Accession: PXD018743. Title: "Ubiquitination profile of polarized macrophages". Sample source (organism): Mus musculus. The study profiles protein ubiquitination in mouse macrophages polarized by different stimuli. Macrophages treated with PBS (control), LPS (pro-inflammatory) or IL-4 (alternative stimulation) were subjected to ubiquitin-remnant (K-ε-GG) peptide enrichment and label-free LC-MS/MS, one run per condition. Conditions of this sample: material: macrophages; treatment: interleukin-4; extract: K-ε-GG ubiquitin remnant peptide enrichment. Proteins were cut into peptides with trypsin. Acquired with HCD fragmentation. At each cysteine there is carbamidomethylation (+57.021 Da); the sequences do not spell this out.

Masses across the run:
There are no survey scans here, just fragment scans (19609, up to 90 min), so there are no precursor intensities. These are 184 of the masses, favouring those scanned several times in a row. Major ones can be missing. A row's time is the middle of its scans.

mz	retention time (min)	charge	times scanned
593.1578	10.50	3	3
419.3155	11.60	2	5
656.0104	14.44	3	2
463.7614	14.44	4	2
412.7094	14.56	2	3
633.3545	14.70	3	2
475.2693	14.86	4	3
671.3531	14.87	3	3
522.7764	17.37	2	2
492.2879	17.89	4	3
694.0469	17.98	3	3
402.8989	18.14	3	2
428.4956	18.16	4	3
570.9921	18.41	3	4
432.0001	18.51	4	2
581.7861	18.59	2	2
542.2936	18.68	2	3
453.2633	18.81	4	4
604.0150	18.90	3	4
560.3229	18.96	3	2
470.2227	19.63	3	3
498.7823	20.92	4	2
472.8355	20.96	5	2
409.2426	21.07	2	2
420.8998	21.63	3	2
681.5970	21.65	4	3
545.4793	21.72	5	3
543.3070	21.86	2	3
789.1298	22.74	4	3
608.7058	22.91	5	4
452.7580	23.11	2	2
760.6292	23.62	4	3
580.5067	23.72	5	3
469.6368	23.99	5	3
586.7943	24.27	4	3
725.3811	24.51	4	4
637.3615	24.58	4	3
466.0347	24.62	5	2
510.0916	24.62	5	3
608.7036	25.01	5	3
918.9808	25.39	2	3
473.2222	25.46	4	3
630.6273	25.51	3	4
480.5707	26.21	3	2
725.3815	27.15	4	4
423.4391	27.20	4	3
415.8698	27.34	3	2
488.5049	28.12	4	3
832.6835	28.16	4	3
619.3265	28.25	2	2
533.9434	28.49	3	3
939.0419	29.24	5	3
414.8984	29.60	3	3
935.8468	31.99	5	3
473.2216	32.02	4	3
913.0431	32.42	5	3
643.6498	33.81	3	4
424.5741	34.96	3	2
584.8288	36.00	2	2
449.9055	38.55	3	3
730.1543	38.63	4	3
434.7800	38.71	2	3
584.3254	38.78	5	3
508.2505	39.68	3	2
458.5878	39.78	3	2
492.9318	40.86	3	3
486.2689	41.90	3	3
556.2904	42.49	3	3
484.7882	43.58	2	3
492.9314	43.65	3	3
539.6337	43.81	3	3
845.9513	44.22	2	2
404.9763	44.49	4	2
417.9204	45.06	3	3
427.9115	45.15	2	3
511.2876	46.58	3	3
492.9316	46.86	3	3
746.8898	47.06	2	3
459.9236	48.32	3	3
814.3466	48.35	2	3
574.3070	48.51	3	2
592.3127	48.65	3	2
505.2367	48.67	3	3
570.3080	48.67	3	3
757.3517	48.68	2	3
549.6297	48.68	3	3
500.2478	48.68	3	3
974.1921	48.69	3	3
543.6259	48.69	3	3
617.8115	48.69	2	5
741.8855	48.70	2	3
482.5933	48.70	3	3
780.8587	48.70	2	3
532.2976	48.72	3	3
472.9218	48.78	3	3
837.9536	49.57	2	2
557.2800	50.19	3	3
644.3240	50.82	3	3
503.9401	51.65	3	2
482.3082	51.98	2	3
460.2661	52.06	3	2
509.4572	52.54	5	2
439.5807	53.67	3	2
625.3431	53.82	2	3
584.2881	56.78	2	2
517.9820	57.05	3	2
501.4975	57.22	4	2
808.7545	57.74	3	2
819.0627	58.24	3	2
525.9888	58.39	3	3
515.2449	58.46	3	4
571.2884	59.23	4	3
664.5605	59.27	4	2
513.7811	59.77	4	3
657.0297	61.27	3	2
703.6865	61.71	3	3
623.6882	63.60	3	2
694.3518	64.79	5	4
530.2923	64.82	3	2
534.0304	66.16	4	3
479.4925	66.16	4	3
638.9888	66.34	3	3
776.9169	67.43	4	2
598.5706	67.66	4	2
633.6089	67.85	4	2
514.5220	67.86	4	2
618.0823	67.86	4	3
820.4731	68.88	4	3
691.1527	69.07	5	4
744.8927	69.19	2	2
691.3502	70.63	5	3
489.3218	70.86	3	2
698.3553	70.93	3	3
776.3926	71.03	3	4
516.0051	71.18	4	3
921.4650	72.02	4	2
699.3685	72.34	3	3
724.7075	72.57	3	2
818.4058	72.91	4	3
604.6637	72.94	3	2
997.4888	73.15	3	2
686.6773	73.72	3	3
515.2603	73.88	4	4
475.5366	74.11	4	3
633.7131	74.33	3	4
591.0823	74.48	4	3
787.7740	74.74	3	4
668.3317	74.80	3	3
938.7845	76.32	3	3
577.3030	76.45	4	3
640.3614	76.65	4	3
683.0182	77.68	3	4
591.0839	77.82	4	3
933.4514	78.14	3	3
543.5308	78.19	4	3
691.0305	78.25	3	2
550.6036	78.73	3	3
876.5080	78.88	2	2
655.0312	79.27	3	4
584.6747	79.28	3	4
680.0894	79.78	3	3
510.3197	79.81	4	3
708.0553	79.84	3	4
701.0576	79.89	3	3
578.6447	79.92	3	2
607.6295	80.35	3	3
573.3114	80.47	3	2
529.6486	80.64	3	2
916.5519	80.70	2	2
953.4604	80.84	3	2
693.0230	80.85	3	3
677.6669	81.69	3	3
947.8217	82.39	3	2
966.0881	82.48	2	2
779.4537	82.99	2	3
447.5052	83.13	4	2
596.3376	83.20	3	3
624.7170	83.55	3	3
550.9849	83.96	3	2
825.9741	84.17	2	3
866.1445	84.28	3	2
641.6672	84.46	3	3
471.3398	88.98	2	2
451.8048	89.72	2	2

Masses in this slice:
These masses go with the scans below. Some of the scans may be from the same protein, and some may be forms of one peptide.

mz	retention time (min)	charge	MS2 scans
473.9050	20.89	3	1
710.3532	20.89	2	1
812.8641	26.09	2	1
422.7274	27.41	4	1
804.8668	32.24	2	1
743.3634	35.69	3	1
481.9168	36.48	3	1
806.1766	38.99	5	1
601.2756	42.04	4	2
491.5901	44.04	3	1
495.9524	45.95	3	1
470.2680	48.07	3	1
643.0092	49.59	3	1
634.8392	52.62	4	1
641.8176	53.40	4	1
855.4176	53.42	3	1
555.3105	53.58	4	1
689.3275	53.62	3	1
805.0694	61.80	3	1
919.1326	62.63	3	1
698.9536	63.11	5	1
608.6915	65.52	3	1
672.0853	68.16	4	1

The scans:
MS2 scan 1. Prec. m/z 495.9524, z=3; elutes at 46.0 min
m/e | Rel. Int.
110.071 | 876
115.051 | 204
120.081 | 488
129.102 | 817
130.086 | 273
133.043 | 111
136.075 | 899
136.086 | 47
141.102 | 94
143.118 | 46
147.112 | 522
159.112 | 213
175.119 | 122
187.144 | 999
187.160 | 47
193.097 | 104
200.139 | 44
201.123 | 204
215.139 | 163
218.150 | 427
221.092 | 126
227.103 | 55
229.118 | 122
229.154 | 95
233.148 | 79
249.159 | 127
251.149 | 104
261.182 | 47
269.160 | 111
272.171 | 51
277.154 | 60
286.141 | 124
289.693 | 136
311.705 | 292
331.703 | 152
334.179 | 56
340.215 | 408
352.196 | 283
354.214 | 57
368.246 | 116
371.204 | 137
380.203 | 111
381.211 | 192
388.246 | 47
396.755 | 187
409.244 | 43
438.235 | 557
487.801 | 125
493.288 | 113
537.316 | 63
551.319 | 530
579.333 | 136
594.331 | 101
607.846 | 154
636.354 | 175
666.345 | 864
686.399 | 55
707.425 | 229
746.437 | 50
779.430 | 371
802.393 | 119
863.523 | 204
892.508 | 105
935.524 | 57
Best hit: TIHK(gg)IIDLGYAK (prob. 99%)
From: Inhibitor of nuclear factor kappa-B kinase subunit alpha (Chuk, Q60680)
Matched peaks: a2 187.14, Imm-Y 136.08, Imm-H 110.07, y6 666.35, y1-18 129.10, y4 438.24, y5 551.32, y1 147.11, y2 218.15, y7 779.43, b3 352.20, y1-17 130.09, b5 707.43, y2-17 201.12, y3 381.21, y10^2+ 636.35, b2 215.14, internal-GY 221.09, internal-DLG 286.14, internal-ID 229.12, internal-IHK(gg) 493.29, internal-HK(gg) 380.20, y8 892.51, internal-IH 251.15, internal-GY-28 193.10, b4 594.33, b7 935.52, b5^2+ 354.21, y2-18 200.14

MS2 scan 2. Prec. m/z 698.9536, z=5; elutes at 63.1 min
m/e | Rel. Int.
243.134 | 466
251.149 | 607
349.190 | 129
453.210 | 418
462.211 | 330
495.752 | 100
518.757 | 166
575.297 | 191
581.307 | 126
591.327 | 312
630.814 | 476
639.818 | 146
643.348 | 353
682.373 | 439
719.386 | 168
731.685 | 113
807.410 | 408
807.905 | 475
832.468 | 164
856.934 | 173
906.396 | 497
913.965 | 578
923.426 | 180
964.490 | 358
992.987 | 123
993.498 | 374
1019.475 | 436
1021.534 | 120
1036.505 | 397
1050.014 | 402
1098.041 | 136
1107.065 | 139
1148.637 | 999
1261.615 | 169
Best hit: QGSLHVGDEILEINGTNVTNHSVDQLQK(gg)AMK with an M+1 precursor (prob. 65%) or QGSLHVGDEILEINGTNVTNHSVDQLQKAMK(gg) with an M+1 precursor (prob. 20%)
Same sequence; the site is what is uncertain.
From: 55 kDa erythrocyte membrane protein (Mpp1, P70290)
Matched peaks (top candidate): internal-LH 251.15, y15^2+ 913.97, b9-17 906.40, b12-18^2+ 630.81, y13^2+ isotope 807.91, internal-EI 243.13, b10-17 1019.48, b9-18^2+ 453.21, y13^2+ 807.41, y18^2+ 1050.01, b10 1036.51, y16^2+ 964.49, b9^2+ 462.21, y4 591.33, b11^2+ 575.30, b9 923.43, y14^2+ 856.93, b12-17 1261.62, y5 719.39, b10^2+ 518.76, y6 832.47, b12^2+ 639.82, y19-17^2+ 1098.04, y3 349.19, y17^2+ 992.99

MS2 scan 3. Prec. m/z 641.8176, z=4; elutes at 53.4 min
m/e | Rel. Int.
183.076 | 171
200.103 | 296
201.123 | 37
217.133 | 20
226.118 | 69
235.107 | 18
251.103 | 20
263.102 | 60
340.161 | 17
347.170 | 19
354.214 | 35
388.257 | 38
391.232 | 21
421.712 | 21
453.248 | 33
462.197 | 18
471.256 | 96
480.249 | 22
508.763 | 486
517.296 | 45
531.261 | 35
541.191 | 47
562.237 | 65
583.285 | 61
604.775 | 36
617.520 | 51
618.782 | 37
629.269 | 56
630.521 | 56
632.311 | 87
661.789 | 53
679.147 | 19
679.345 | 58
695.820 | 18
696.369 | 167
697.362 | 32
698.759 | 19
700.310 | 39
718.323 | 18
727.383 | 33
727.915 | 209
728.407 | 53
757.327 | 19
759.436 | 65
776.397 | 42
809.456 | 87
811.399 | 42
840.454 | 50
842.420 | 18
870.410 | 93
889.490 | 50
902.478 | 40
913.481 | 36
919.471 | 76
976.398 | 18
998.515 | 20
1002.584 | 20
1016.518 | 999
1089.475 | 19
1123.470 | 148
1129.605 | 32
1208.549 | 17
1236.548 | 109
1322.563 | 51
Best hit: AQFDYDPQKDNLIPCK(gg)EAGLK (prob. 99%)
From: 55 kDa erythrocyte membrane protein (Mpp1, P70290)
Matched peaks: y8 1016.52, y8^2+ 508.76, b2 200.10, b2-17 183.08, internal-PQKDNL 696.37, internal-KDNL 471.26, y7 919.47, internal-PQ 226.12, y6 759.44, internal-PQKDN 583.29, internal-FD 263.10, internal-PCK(gg)E 629.27, b11^2+ 661.79, b11 1322.56, internal-FDYD 541.19, y5 517.30, internal-PCK(gg)EA 700.31, y4 388.26, b10^2+ 604.78, internal-PQK 354.21, y12-18^2+ 727.38, y9 1129.61, y8-18 998.52, b3 347.17, internal-PCK(gg)EAG 757.33, b12^2+ 718.32, internal-FD-28 235.11, b4 462.20

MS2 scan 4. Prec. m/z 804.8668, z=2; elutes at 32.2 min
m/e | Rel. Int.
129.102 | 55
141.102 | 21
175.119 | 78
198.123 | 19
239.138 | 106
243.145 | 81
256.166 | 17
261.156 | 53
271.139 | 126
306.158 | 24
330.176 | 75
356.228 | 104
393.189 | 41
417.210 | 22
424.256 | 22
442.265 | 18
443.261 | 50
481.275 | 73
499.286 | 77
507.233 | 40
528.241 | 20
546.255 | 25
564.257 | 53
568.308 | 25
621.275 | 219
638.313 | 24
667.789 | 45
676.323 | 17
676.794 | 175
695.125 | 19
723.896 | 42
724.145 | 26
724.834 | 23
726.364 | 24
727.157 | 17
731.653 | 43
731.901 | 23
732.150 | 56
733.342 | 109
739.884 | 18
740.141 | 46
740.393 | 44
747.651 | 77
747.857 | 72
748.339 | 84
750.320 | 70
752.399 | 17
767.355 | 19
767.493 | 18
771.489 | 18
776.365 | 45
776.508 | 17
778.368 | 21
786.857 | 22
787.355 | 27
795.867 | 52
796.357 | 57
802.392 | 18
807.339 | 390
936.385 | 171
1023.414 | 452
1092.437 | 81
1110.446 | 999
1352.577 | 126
Best hit: (ac)-TLK(gg)SSEGEGGNSMR (prob. 99%)
From: 55 kDa erythrocyte membrane protein (Mpp1, P70290)
Matched peaks: y11 1110.45, y10 1023.41, y8 807.34, y6 621.28, y12^2+ 676.79, y9 936.39, y12 1352.58, y13^2+ 733.34, b2-18 239.14, internal-LK(gg) 356.23, y11-18 1092.44, y1 175.12, b3 499.29, internal-K(gg)S 330.18, b3-18 481.28, y7 750.32, prec-17^2+ 796.36, y5 564.26, prec-18^2+ 795.87, internal-LK(gg)S 443.26, y12-18^2+ 667.79, y3 393.19, y4 507.23, b4-18 568.31, y2 306.16, internal-K(gg)SS 417.21, b6 802.39

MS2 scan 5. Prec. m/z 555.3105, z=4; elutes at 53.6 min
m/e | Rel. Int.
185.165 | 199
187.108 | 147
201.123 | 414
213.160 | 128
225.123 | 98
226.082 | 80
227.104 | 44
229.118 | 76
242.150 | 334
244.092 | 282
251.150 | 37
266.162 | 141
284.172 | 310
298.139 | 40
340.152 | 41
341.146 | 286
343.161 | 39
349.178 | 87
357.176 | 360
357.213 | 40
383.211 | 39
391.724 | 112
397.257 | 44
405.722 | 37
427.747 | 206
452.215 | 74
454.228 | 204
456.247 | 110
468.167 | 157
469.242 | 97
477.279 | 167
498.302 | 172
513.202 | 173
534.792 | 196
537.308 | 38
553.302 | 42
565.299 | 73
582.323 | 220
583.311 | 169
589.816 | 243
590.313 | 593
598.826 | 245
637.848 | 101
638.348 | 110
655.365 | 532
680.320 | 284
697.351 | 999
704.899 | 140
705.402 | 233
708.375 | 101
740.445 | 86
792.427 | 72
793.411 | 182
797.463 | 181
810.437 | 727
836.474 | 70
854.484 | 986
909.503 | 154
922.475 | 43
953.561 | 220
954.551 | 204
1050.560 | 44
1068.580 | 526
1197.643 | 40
Best hit: DLKPENIVLQDVGGK(gg)TIHK (prob. 99%)
From: Inhibitor of nuclear factor kappa-B kinase subunit alpha (Chuk, Q60680)
Matched peaks: b6 697.35, y7 854.48, b7 810.44, y10-17^2+ 590.31, y11^2+ 655.37, y9 1068.58, a2 201.12, internal-ENI 357.18, internal-LQ 242.15, y2 284.17, internal-PEN 341.15, b6-17 680.32, internal-EN 244.09, y10^2+ 598.83, y10-18^2+ 589.82, y12^2+ isotope 705.40, y8 953.56, y7^2+ 427.75, internal-PENI 454.23, internal-IV-28 185.17, y9^2+ 534.79, b7-17 793.41, y6 797.46, y4 498.30, b5 583.31, y8^2+ 477.28, b8 909.50, y2-18 266.16, y12^2+ 704.90, internal-IV 213.16, internal-ENIV 456.25, internal-KPEN 469.24, b6^2+ 349.18, y5 740.45, internal-EN-18 226.08, b2 229.12, b5-18 565.30, b7-18 792.43, y7-18 836.47, y3 397.26, internal-PE 227.10, y9-18 1050.56, internal-PENIV 553.30, b3 357.21, internal-QDV 343.16, internal-IH 251.15, b7^2+ 405.72

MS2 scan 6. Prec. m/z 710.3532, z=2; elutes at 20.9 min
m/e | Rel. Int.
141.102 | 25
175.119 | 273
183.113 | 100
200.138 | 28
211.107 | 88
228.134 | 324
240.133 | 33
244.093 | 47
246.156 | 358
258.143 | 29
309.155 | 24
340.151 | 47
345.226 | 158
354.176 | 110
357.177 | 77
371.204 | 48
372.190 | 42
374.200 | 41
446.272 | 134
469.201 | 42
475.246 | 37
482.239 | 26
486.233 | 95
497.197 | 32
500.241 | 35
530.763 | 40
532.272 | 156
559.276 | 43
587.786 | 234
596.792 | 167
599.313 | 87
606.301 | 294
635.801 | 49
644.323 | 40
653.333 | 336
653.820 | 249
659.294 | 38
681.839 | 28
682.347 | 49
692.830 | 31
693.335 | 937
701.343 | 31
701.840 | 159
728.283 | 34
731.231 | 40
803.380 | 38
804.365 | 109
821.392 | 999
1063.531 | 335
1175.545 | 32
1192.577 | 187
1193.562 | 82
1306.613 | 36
Best hit: LNEK(gg)QSCTVAR (prob. 99%)
From: 55 kDa erythrocyte membrane protein (Mpp1, P70290)
Matched peaks: y7 821.39, y6 693.34, y2 246.16, y8 1063.53, b2 228.13, y5 606.30, y1 175.12, y10^2+ 653.82, b9^2+ 587.79, y9 1192.58, y9^2+ 596.79, prec-17^2+ 701.84, y3 345.23, y8^2+ 532.27, y4 446.27, internal-EK(gg)-18 354.18, y7-17 804.37, internal-NEK(gg) 486.23, b2-17 211.11, b4 599.31, b3 357.18, internal-K(gg)Q 371.20, b3-17 340.15, internal-NE 244.09, internal-EK(gg) 372.19, y7-18 803.38, y10 1306.61, y9-17 1175.55, prec-18^2+ 701.34, a2 200.14

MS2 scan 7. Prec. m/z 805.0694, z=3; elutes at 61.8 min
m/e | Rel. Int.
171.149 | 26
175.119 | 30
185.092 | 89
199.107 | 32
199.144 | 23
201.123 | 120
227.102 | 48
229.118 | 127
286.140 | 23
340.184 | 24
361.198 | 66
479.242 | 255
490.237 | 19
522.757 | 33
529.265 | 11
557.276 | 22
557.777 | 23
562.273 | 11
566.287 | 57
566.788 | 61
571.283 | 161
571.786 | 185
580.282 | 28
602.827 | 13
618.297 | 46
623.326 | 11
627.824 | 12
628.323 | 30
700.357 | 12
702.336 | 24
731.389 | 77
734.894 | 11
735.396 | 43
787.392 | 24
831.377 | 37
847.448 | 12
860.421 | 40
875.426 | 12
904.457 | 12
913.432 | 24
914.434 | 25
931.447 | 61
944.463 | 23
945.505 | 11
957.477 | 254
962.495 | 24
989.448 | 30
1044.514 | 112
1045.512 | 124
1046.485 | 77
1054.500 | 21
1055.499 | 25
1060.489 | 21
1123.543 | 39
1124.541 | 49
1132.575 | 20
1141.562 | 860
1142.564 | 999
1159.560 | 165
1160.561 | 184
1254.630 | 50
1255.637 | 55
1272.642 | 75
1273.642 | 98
Best hit: VEGSSK(gg)ESAGLIPSPELQEWR (prob. 99%)
From: 55 kDa erythrocyte membrane protein (Mpp1, P70290)
Matched peaks: y9 isotope 1142.56, y9 1141.56, y7^2+ 479.24, y7 957.48, y9^2+ isotope 571.79, b11 isotope 1160.56, b11 1159.56, y9^2+ 571.28, b2 229.12, y8 isotope 1045.51, a2 201.12, y8 1044.51, b12 isotope 1273.64, internal-PS 185.09, b10 1046.49, y5 731.39, b12 1272.64, y2 361.20, y10 isotope 1255.64, y10 1254.63, y9-17 1124.54, internal-PE 227.10, y4 618.30, y6 860.42, y9-18 1123.54, b7 831.38, y8^2+ 522.76, internal-PE-28 199.11, b9 989.45, y1 175.12, b11^2+ 580.28, internal-PEL 340.18, b18^2+ 962.50, b6 702.34, b3 286.14, y3 490.24, y10^2+ 627.82, y9-18^2+ 562.27

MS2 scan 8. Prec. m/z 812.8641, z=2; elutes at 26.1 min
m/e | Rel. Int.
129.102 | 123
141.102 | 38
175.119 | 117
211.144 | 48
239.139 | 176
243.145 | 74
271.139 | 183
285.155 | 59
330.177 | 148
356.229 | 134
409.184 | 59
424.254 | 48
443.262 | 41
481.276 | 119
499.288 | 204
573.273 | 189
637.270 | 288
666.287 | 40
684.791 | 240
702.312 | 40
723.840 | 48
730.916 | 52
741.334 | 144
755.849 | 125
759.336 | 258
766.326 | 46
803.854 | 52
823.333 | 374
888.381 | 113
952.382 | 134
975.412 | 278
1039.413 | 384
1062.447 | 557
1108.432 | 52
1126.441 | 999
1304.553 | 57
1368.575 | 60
Against scan 4, this peptide measures about 15.99 Da heavier. The peaks in common include that scan's b3 and y1. Shifted by that mass: that scan's y3 to 409.18, y6 to 637.27, y8 to 823.33, y9 to 952.38, y10 to 1039.41.
Best hit: (ac)-TLK(gg)SSEGEGGNSM(ox)R (prob. 99%)
From: 55 kDa erythrocyte membrane protein (Mpp1, P70290)
Matched peaks: y11 1126.44, y11-64 1062.45, y10 1039.41, y8 823.33, y6 637.27, y10-64 975.41, y8-64 759.34, y12^2+ 684.79, b3 499.29, y6-64 573.27, b2-18 239.14, internal-K(gg)S 330.18, y13^2+ 741.33, y9 952.38, internal-LK(gg) 356.23, b3-18 481.28, y1 175.12, y9-64 888.38, y12 1368.58, y3 409.18, y11-18 1108.43, prec-18^2+ 803.85, internal-LK(gg)S 443.26, y7-64 702.31

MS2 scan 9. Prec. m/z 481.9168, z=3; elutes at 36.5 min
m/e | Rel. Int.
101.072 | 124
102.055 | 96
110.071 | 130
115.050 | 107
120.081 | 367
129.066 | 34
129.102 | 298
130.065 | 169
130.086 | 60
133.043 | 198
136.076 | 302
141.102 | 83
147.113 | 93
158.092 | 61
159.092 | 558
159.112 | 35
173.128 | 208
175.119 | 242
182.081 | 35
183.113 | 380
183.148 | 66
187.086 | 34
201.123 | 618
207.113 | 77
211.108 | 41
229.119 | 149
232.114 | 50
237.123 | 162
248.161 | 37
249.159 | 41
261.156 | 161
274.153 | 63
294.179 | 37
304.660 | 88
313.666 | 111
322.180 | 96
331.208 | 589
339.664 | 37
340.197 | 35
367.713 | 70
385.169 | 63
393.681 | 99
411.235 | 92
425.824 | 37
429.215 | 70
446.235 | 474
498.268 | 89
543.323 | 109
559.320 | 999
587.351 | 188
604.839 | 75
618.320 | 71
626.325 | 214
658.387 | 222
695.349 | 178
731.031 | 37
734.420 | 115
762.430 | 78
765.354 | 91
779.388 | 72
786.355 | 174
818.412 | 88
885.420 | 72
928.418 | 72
Best hit: K(gg)PASQCVLDGVR (prob. 99%)
From: Inhibitor of nuclear factor kappa-B kinase subunit alpha (Chuk, Q60680)
Matched peaks: y5 559.32, y3 331.21, y4 446.24, y1 175.12, y6 658.39, b5 626.33, Imm-C(cam) 133.04, b6 786.36, Imm-Q 101.07, b5^2+ 313.67, b6^2+ 393.68, b3 411.24, b4 498.27, b5-18^2+ 304.66, y7 818.41, b7 885.42, b6-17^2+ 385.17, y1-17 158.09, b2 340.20

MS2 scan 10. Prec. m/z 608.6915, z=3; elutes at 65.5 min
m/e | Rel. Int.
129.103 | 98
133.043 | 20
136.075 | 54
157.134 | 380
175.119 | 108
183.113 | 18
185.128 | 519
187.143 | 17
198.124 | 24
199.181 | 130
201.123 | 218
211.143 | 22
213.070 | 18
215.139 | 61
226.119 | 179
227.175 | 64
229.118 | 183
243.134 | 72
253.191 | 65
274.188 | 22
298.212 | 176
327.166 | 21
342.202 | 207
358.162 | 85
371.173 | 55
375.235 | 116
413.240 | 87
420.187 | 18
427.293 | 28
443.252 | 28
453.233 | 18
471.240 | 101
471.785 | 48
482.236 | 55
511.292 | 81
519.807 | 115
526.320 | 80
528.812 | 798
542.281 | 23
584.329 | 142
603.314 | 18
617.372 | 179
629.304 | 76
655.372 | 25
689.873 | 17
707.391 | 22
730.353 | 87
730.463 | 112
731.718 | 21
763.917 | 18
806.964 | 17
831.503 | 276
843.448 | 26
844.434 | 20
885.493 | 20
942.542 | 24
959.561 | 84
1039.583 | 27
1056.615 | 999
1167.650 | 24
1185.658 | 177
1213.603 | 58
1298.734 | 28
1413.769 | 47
Best hit: IAILDIEPQTLK(gg)TVR (prob. 99%)
From: 55 kDa erythrocyte membrane protein (Mpp1, P70290)
Matched peaks: y8 1056.62, y8^2+ 528.81, b2 185.13, a2 157.13, y6 831.50, internal-TV 201.12, internal-ILD 342.20, internal-LD 229.12, y4 617.37, internal-PQ 226.12, y9 1185.66, b3 298.21, y9-18^2+ 584.33, internal-IL-28 199.18, y3 375.24, y8-18^2+ 519.81, y5 730.46, y1 175.12, internal-AILD 413.24, internal-DIE 358.16, y7 959.56, b5 526.32, internal-IE 243.13, internal-IL 227.18, internal-TL 215.14, y11 1413.77, y10 1298.73, y8-17 1039.58, y9-18 1167.65, y7-17 942.54, internal-PQ-28 198.12, y2 274.19, y11^2+ 707.39, internal-PQT 327.17, internal-TV-18 183.11, internal-TL-28 187.14

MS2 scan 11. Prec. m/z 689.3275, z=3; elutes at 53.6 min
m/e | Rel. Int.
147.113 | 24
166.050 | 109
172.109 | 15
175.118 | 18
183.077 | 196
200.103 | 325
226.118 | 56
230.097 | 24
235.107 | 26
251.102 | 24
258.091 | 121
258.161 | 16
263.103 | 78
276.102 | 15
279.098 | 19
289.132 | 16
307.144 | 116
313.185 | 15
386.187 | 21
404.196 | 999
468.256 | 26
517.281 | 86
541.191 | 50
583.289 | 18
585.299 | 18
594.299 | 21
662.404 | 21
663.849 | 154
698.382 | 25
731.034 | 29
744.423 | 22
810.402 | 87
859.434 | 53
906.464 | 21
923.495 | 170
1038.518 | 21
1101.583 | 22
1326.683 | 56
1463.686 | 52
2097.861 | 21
Best hit: AQFDYDPQK(gg)DNLIPCK (prob. 99%)
From: 55 kDa erythrocyte membrane protein (Mpp1, P70290)
Matched peaks: y3 404.20, b2 200.10, b2-17 183.08, y10^2+ 663.85, internal-PC 258.09, y2 307.14, y4 517.28, internal-FD 263.10, y10 1326.68, internal-PQ 226.12, y7 859.43, internal-FDYD 541.19, internal-FD-28 235.11, internal-PQK(gg) 468.26, internal-DY-28 251.10, y1 147.11, internal-PC-28 230.10, y3-18 386.19, internal-DY 279.10, internal-K(gg)DNL 585.30, y2-18 289.13, a2 172.11

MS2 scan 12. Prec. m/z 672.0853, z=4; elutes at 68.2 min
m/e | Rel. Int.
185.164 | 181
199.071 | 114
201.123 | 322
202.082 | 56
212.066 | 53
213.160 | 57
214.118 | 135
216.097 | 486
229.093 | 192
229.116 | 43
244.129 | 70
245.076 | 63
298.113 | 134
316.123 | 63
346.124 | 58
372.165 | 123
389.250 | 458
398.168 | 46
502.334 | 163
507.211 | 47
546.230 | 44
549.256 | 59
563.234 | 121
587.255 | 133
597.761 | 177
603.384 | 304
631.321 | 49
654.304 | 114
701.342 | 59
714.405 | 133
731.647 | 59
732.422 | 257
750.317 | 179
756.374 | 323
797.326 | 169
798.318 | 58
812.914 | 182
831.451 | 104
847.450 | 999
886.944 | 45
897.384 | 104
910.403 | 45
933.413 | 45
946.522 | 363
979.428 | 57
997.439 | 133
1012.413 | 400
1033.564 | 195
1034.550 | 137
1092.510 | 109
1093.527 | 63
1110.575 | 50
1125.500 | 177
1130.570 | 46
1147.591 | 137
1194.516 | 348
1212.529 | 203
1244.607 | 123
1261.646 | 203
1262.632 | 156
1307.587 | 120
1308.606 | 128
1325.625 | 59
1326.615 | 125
Best hit: SQYAHYFDLSLVNNSVDETLK(gg)K (prob. 99%)
From: 55 kDa erythrocyte membrane protein (Mpp1, P70290)
Matched peaks: y6 847.45, b2 216.10, y2 389.25, b8 1012.41, y7 946.52, b10-18 1194.52, internal-LS 201.12, y4 603.38, y5 732.42, y10 1261.65, b10 1212.53, internal-NN 229.09, internal-LV-28 185.16, b6 750.32, b9 1125.50, b10-18^2+ 597.76, y3 502.33, y9 1147.59, internal-VN 214.12, internal-NNS-18 298.11, y5-18 714.41, b5 587.26, internal-YAH 372.17, y10-17 1244.61, b2-17 199.07, b11-18^2+ 654.30, b7 897.38, internal-NNS 316.12, internal-DE 245.08, b11 1325.63, internal-DET 346.12, internal-LV 213.16, internal-NS 202.08, y10^2+ 631.32, y9-17 1130.57, internal-DL 229.12

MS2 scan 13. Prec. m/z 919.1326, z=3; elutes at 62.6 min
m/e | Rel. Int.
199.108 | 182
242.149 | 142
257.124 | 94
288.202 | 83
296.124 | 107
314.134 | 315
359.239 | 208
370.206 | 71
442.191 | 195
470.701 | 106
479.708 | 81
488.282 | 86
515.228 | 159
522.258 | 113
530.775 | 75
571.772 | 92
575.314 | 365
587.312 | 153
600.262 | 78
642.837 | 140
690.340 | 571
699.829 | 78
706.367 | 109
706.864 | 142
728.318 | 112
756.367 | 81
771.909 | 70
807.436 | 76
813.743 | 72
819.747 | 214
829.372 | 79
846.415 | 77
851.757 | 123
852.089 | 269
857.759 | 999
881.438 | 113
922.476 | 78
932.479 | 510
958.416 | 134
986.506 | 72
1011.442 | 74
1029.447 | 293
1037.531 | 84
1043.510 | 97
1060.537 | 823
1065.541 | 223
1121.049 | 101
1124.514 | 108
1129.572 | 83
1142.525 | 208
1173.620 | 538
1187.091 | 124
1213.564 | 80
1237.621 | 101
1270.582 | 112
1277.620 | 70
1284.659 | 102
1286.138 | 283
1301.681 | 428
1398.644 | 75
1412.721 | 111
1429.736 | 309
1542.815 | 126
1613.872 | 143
Best hit: IAPTDQGTQTEALQQLQK(gg)DSEAIR (prob. 99%)
From: 55 kDa erythrocyte membrane protein (Mpp1, P70290)
Matched peaks: y22^3+ 857.76, y8 1060.54, y6 690.34, y9 1173.62, y7 932.48, y10 1301.68, y5 575.31, internal-PTD 314.13, y11 1429.74, y22^2+ 1286.14, y18^2+ 1065.54, b11 1142.53, y3 359.24, internal-PTDQ 442.19, internal-PT 199.11, y9^2+ 587.31, y13 1613.87, y11-17^2+ 706.86, internal-LQ 242.15, y10-17^2+ 642.84, y12 1542.82, y20^2+ 1187.09, y23^3+ 881.44, y8-17^2+ 522.26, y11-17 1412.72, y11-18^2+ 706.37, b11-18 1124.51, internal-PTD-18 296.12, y10-17 1284.66, y19-17^2+ 1121.05, y8-17 1043.51, internal-QQ 257.12, y4 488.28, y2 288.20, y19^2+ 1129.57, b12 1213.56, internal-PTDQGT 600.26, y15^2+ 922.48, y13^2+ 807.44, y8^2+ 530.78, y16^2+ 986.51, internal-LQQ 370.21, y22-17^2+ 1277.62, y12^2+ 771.91

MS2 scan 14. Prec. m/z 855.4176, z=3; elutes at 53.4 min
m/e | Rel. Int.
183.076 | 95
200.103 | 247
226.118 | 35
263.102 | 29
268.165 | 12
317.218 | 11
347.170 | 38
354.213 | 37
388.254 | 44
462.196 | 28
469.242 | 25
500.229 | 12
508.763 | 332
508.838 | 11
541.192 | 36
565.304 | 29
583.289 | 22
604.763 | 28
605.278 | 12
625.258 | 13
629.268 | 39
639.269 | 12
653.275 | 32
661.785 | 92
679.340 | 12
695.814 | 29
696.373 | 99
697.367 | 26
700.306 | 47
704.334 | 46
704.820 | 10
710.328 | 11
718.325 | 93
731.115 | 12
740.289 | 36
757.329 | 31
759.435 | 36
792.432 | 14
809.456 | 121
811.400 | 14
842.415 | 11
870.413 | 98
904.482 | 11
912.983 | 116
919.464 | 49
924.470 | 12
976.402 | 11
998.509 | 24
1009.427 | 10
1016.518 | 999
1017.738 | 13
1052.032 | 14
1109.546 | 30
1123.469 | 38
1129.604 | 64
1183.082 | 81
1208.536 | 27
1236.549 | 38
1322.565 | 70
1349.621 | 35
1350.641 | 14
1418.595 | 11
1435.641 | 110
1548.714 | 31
The same neutral mass as scan 3, in a different charge state and at about the same time. Shared peaks include scan 3's b11^2+, b12^2+, y4, y6, y7, y8, y8^2+ and y9.
Best hit: AQFDYDPQKDNLIPCK(gg)EAGLK (prob. 99%)
From: 55 kDa erythrocyte membrane protein (Mpp1, P70290)
Matched peaks: y8 1016.52, y8^2+ 508.76, b2 200.10, y15^2+ 912.98, b12 1435.64, b2-17 183.08, b12^2+ 718.33, b11^2+ 661.79, y19^2+ 1183.08, b11 1322.57, y9 1129.60, y7 919.46, internal-PCK(gg)EA 700.31, y4 388.25, internal-PCK(gg)E 629.27, b3 347.17, internal-PQK 354.21, internal-FDYD 541.19, b6 740.29, y6 759.44, internal-PQ 226.12, b11-17^2+ 653.28, b13 1548.71, internal-PCK(gg)EAG 757.33, y18^2+ 1109.55, y9^2+ 565.30, internal-FD 263.10, b10^2+ 604.76, b4 462.20, internal-DPQK 469.24, y8-18 998.51, y17^2+ 1052.03, b5 625.26, internal-PCK(gg) 500.23, y15-17^2+ 904.48, y3 317.22

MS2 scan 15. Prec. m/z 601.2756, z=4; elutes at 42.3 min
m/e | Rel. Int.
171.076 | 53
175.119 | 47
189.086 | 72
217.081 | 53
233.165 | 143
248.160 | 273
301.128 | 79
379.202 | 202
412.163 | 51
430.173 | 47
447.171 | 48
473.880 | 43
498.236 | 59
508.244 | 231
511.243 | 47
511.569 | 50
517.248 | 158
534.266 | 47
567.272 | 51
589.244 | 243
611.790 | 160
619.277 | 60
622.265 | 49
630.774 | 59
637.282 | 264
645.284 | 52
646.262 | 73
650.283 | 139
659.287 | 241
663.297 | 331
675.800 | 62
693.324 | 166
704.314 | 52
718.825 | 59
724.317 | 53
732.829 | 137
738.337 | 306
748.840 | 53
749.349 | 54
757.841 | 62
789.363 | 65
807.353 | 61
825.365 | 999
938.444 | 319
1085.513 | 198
Best hit: KSEEDGK(gg)EYHFISTEEMTK (prob. 98%)
From: 55 kDa erythrocyte membrane protein (Mpp1, P70290)
Matched peaks: y7 825.37, y8 938.44, y6 738.34, y2 248.16, y5 637.28, b5 589.24, b10^2+ 659.29, y4 508.24, y3 379.20, y9 1085.51, y11^2+ 693.32, y10^2+ 611.79, b10-18^2+ 650.28, b11^2+ 732.83, internal-YH 301.13, b6 646.26, internal-ST 189.09, b12^2+ 789.36, y12^2+ 757.84, y7-18 807.35, y5-18 619.28, b11-17^2+ 724.32, internal-SE 217.08, y12-18^2+ 748.84, internal-ST-18 171.08, internal-EYH-18 412.16, internal-STEE 447.17, internal-EYH 430.17

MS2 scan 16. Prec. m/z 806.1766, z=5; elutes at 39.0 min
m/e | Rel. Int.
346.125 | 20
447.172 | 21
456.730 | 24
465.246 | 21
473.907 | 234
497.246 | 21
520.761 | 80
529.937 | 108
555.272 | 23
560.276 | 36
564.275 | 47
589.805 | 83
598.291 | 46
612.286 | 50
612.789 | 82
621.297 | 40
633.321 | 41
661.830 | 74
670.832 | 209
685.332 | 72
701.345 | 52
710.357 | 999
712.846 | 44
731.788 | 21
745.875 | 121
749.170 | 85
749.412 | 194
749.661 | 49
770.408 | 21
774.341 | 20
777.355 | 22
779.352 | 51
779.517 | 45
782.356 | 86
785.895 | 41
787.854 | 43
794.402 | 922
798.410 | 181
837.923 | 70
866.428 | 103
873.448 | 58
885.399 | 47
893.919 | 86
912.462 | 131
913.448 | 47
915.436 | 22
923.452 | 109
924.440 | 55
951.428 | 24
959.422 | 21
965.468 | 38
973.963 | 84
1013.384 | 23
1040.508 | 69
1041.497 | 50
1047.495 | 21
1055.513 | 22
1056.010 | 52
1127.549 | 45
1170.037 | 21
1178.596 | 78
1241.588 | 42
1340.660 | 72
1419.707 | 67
Best hit: NRPETSLNQSNVTTEDMYTNGSPAPGSPAHAK(gg)GQEAR (prob. 99%)
From: 55 kDa erythrocyte membrane protein (Mpp1, P70290)
Matched peaks: y13^2+ 710.36, y15^2+ 794.40, y13^3+ 473.91, b12^2+ 670.83, b7 798.41, b8 912.46, y14^2+ 745.88, y18^2+ 923.45, y15^3+ 529.94, y17^2+ 866.43, b16^2+ 893.92, y19^2+ 973.96, y10^2+ 589.81, b11-17^2+ 612.79, b9^2+ 520.76, y10 1178.60, y12^2+ 661.83, b12 1340.66, b6 685.33, y16^2+ 837.92, b9 1040.51, y13 1419.71, y7 873.45, y20^2+ isotope 1056.01, y13-18^2+ 701.35, b11-18^2+ 612.29, b16-17^2+ 885.40, b10^2+ 564.28, b5 598.29, b10 1127.55, b13-17^2+ 712.85, b11 1241.59, y11^2+ 633.32, y15-17^2+ 785.90, b11^2+ 621.30, y19-17^2+ 965.47, y5 560.28, b8^2+ 456.73, b10-18^2+ 555.27, y20^2+ 1055.51, b17^2+ 959.42, internal-TTED 447.17, b4 497.25, y22-17^2+ 1170.04, internal-TED 346.13

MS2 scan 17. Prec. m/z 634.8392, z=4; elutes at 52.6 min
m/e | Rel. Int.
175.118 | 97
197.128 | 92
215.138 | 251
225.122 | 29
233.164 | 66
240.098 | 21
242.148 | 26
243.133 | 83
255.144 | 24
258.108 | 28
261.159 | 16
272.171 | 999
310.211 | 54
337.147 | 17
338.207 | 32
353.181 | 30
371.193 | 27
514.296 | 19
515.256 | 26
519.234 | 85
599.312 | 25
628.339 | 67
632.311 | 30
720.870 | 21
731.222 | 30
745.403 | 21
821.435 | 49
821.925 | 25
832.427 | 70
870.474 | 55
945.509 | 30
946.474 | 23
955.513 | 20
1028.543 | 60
Best hit: ELIEQLQNKPSDLGTK(gg)LQDPR (prob. 90%)
From: Stress-induced-phosphoprotein 1 (Stip1, Q60864)
Matched peaks: y2 272.17, a2 215.14, y1 175.12, b2 243.13, y5 628.34, y8 1028.54, y6 870.47, b3-18 338.21, internal-IEQ-18 353.18, b2-18 225.12, internal-EQ 258.11, internal-IEQ 371.19, y4 515.26, internal-QL 242.15, internal-K(gg)LQD 599.31, y2-17 255.14, y12^2+ 720.87, internal-EQ-18 240.10, internal-LGTK(gg) 514.30

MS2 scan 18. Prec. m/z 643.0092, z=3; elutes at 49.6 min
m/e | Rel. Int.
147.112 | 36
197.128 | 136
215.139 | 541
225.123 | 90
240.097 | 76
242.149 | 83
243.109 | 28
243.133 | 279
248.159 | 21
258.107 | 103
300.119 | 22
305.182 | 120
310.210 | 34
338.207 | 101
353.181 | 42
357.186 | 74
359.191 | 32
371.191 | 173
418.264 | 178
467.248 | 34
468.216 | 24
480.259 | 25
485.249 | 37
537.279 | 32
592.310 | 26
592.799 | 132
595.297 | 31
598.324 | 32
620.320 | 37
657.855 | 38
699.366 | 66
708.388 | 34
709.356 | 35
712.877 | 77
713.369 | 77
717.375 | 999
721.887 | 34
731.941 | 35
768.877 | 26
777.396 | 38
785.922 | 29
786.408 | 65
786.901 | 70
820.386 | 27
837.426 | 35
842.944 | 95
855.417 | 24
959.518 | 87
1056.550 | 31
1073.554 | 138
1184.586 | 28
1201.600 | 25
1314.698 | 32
Best hit: ELIEQLQNK(gg)PSDLGTK (prob. 99%)
From: Stress-induced-phosphoprotein 1 (Stip1, Q60864)
Matched peaks: y7 717.38, a2 215.14, b2 243.13, y4 418.26, internal-IEQ 371.19, y9 1073.55, y10-17^2+ 592.80, y3 305.18, internal-EQ 258.11, b3-18 338.21, y14^2+ 842.94, b2-18 225.12, y8 959.52, internal-QL 242.15, y12-17^2+ 713.37, y12-18^2+ 712.88, internal-EQ-18 240.10, internal-NK(gg) 357.19, y7-18 699.37, y13^2+ 786.41, internal-IEQ-18 353.18, y13-18^2+ 777.40, y11^2+ 657.86, y6 620.32, y1 147.11, b7-17 837.43, b4-18 467.25, y12^2+ 721.89, b6-18 708.39, y7^2+ 359.19, internal-LQNK(gg) 598.32, y9^2+ 537.28, y11 1314.70, b5-18 595.30, y10-17 1184.59, internal-QN 243.11, y10-18^2+ 592.31, y10 1201.60, y8^2+ 480.26, internal-PSD 300.12, y2 248.16

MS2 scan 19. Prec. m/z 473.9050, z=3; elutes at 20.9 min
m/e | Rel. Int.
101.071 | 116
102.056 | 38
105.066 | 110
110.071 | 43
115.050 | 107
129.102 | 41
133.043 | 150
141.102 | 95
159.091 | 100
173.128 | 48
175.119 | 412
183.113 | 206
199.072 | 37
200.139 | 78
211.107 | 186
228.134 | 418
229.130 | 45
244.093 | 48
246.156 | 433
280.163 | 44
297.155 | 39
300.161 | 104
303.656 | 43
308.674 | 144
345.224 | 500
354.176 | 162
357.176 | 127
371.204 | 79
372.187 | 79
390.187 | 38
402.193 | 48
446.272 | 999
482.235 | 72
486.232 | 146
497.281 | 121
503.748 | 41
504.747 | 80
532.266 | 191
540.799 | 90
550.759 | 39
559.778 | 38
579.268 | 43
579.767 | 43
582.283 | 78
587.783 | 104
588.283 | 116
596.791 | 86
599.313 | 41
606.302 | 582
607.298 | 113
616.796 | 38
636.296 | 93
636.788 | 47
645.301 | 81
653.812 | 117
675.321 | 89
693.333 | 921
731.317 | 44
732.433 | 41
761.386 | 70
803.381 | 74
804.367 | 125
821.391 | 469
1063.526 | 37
Same neutral mass as scan 6, in a different charge state and at about the same time. Shared peaks include that scan's y4, y5, y6, y7, y8, y8^2+, y9^2+ and y10^2+.
Best hit: LNEK(gg)QSCTVAR (prob. 99%)
From: 55 kDa erythrocyte membrane protein (Mpp1, P70290)
Matched peaks: y4 446.27, y6 693.33, y5 606.30, y3 345.22, y7 821.39, y2 246.16, b2 228.13, y1 175.12, y8^2+ 532.27, b2-17 211.11, internal-EK(gg)-18 354.18, Imm-C(cam) 133.04, internal-NEK(gg) 486.23, b3 357.18, y7-17 804.37, y10^2+ 653.81, Imm-Q 101.07, b9^2+ isotope 588.28, b9^2+ 587.78, b4^2+ 300.16, y6-18 675.32, y9^2+ 596.79, y10-17^2+ 645.30, internal-K(gg)Q 371.20, internal-EK(gg) 372.19, b4-17 582.28, a2 200.14, y7-18 803.38, y7-18^2+ 402.19, internal-NE 244.09, y2-17 229.13, b9-17^2+ isotope 579.77, b9-17^2+ 579.27, y5^2+ 303.66, b4 599.31, Imm-E 102.06, y8 1063.53

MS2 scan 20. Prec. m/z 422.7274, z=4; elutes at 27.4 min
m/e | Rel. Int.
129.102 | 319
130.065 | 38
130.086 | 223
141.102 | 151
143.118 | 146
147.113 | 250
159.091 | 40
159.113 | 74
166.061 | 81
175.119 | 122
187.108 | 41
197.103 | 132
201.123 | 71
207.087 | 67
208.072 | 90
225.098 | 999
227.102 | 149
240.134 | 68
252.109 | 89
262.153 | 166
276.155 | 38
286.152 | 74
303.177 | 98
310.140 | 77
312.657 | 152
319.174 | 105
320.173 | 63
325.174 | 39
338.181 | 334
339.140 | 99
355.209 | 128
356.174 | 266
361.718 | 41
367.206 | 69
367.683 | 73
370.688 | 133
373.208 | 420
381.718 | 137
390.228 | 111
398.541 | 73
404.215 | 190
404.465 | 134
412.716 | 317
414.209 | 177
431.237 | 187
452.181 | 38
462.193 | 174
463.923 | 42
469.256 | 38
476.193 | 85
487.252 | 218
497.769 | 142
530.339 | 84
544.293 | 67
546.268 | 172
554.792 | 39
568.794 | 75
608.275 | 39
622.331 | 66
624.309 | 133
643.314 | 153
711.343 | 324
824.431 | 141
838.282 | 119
Best hit: SHIK(gg)NGLLSHNPEK (prob. 99%)
From: 55 kDa erythrocyte membrane protein (Mpp1, P70290)
Matched peaks: b2 225.10, y3 373.21, b3 338.18, y6 711.34, y1-18 129.10, y7^2+ 412.72, y6^2+ 356.17, y1 147.11, y1-17 130.09, y4 487.25, internal-K(gg)NG 414.21, y5^2+ 312.66, internal-PE 227.10, y9^2+ 497.77, y7 824.43, y5 624.31, a2 197.10, internal-SHN 339.14, internal-HN 252.11, b6-17^2+ 367.68, internal-LS 201.12, b2-18 207.09, b3-18 320.17, y3^2+ 187.11, y10^2+ 554.79, y8^2+ 469.26, y2 276.16

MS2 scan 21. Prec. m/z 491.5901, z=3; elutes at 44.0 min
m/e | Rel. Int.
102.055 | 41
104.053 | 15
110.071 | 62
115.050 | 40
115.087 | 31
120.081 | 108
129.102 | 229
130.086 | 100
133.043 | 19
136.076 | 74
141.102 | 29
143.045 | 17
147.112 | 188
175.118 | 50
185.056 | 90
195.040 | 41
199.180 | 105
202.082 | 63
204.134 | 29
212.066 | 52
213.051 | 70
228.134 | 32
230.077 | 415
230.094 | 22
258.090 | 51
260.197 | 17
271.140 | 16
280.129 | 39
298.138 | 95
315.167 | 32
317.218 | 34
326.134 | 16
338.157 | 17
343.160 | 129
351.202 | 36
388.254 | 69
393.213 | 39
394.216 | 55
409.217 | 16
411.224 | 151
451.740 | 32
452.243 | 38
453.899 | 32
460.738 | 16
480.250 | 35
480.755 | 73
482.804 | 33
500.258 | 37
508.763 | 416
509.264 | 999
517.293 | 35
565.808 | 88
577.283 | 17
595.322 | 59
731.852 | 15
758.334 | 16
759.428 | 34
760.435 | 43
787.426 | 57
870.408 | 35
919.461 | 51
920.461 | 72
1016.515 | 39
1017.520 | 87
Best hit: DNLIPCK(gg)EAGLK with an M+1 precursor (prob. 99%)
From: 55 kDa erythrocyte membrane protein (Mpp1, P70290) (or a close relative)
Matched peaks: y8^2+ isotope 509.26, y8^2+ 508.76, b2 230.08, y1-18 129.10, y1 147.11, b3 343.16, y1-17 130.09, y8 isotope 1017.52, y7 isotope 920.46, b2-17 213.05, y4 388.25, a2 202.08, b2-18 212.07, y7 919.46, y6 isotope 760.44, Imm-E 102.06, y8 1016.52, y5 517.29, y3 317.22, y6 759.43, a3 315.17, Imm-C(cam) 133.04, y2 260.20, b3-17 326.13

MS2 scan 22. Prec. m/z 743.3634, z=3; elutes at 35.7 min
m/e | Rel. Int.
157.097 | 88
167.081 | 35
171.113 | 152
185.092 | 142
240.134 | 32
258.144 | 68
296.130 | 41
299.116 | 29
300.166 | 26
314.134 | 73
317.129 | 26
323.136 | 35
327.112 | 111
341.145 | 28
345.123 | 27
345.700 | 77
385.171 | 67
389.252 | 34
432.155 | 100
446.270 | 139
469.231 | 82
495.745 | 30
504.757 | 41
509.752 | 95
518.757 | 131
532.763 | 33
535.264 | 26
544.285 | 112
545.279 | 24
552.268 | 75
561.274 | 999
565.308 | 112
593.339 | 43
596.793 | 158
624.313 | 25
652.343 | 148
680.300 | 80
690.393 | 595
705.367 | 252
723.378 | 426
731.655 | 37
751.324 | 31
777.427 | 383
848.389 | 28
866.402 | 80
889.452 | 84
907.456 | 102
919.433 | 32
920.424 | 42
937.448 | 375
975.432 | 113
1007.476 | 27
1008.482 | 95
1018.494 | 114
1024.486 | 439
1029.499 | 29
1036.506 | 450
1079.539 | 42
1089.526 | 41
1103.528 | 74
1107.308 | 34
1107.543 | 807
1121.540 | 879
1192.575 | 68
Best hit: VASVAHSAPSEAPSCSPFGK(gg)K (prob. 99%)
From: 55 kDa erythrocyte membrane protein (Mpp1, P70290)
Matched peaks: y9^2+ 561.27, y9 1121.54, b12 1107.54, y5 690.39, b11 1036.51, y8 1024.49, b8 723.38, y6 777.43, y7 937.45, b8-18 705.37, y10^2+ 596.79, b2 171.11, b7 652.34, internal-PS 185.09, y3 446.27, b11^2+ 518.76, b11-18 1018.49, internal-PFGK(gg) 544.29, b6 565.31, internal-PSC-18 327.11, b10 907.46, internal-PSCS 432.16, b11-18^2+ 509.75, internal-PS-28 157.10, b10-18 889.45, y7^2+ 469.23, y5^2+ 345.70, y9-18^2+ 552.27, y9-18 1103.53, internal-PSE 314.13, y10 1192.58, b3 258.14, internal-APSE 385.17, y4 593.34, b19^2+ 920.42, b12-18 1089.53, internal-PS-18 167.08, y2 389.25, b3-18 240.13, y19^2+ 1029.50, internal-PSC 345.12, internal-GK(gg) 300.17

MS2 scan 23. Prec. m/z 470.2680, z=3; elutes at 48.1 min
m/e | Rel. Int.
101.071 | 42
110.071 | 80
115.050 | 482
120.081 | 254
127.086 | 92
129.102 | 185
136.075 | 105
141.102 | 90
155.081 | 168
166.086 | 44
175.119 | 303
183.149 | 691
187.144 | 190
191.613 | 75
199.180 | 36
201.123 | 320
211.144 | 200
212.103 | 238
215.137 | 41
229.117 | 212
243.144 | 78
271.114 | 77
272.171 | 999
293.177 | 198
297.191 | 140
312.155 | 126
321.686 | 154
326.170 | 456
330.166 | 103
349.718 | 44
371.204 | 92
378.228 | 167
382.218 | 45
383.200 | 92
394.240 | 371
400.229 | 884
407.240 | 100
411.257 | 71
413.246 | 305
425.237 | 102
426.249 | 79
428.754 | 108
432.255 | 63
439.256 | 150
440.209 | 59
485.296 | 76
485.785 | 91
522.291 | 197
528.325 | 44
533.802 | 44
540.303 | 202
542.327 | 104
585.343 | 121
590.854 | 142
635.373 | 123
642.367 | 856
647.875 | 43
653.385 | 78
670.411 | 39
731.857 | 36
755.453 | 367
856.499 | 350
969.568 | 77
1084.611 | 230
Best hit: GGPIDLTLK(gg)QPR (prob. 99%)
From: Inhibitor of nuclear factor kappa-B kinase subunit alpha (Chuk, Q60680)
Matched peaks: y2 272.17, y3 400.23, y4 642.37, internal-PI-28 183.15, b2 115.05, internal-PID 326.17, y5 755.45, y6 856.50, internal-ID-28 201.12, y1 175.12, b3 212.10, y8 1084.61, internal-ID 229.12, internal-PIDLT 540.30, internal-PI 211.14, internal-LT-28 187.14, internal-GP 155.08, y5^2+ 378.23, y4^2+ 321.69, internal-PIDL 439.26, internal-DLT-18 312.16, y6^2+ 428.75, internal-DLT 330.17, internal-GP-28 127.09, internal-K(gg)Q 371.20, y3-17 383.20, internal-PIDLTL 653.39, y7^2+ 485.30, y10^3+ 432.26, b5 440.21, y3-18 382.22, y8-18^2+ 533.80, y10^2+ 647.88, Imm-Q 101.07, internal-LT 215.14

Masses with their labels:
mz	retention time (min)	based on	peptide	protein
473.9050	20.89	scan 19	LNEK(gg)QSCTVAR	Mpp1
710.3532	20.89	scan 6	LNEK(gg)QSCTVAR	Mpp1
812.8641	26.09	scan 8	(ac)-TLK(gg)SSEGEGGNSM(ox)R	Mpp1
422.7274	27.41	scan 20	SHIK(gg)NGLLSHNPEK	Mpp1
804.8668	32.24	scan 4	(ac)-TLK(gg)SSEGEGGNSMR	Mpp1
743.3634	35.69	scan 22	VASVAHSAPSEAPSCSPFGK(gg)K	Mpp1
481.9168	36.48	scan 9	K(gg)PASQCVLDGVR	Chuk
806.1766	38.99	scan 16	NRPETSLNQSNVTTEDMYTNGSPAPGSPAHAK(gg)GQEAR	Mpp1
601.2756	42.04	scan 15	KSEEDGK(gg)EYHFISTEEMTK	Mpp1
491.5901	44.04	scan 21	DNLIPCK(gg)EAGLK with an M+1 precursor	Mpp1 (or a close relative)
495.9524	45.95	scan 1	TIHK(gg)IIDLGYAK	Chuk
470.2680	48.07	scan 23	GGPIDLTLK(gg)QPR	Chuk
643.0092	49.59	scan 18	ELIEQLQNK(gg)PSDLGTK	Stip1
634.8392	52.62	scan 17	ELIEQLQNKPSDLGTK(gg)LQDPR	Stip1
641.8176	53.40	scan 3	AQFDYDPQKDNLIPCK(gg)EAGLK	Mpp1
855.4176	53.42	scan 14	AQFDYDPQKDNLIPCK(gg)EAGLK	Mpp1
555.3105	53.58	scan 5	DLKPENIVLQDVGGK(gg)TIHK	Chuk
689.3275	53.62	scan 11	AQFDYDPQK(gg)DNLIPCK	Mpp1
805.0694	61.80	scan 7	VEGSSK(gg)ESAGLIPSPELQEWR	Mpp1
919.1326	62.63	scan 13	IAPTDQGTQTEALQQLQK(gg)DSEAIR	Mpp1
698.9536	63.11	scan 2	QGSLHVGDEILEINGTNVTNHSVDQLQK(gg)AMK with an M+1 precursor (site uncertain)	Mpp1
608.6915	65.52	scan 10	IAILDIEPQTLK(gg)TVR	Mpp1
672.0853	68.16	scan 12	SQYAHYFDLSLVNNSVDETLK(gg)K	Mpp1

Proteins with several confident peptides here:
- Scans 1, 5, 9 and 23: 4 peptides of Inhibitor of nuclear factor kappa-B kinase subunit alpha (Chuk, Q60680). These scans cover residues 144-170, 288-299 and 366-377 of its 745 residues.
- Scans 2, 3, 4, 6, 7, 8, 10, 11, 12, 13, 14, 15, 16, 19, 20, 21 and 22: 14 peptides of 55 kDa erythrocyte membrane protein (Mpp1, P70290). These scans cover residues 2-15, 31-67, 88-98, 108-138, 165-185, 207-248, 296-309, 323-341, 375-389 and 400-445 of its 466 residues. 1 of the peptides could also come from a close relative.
- Scans 17 and 18: 2 peptides of Stress-induced-phosphoprotein 1 (Stip1, Q60864). These scans cover residues 154-174 of its 543 residues.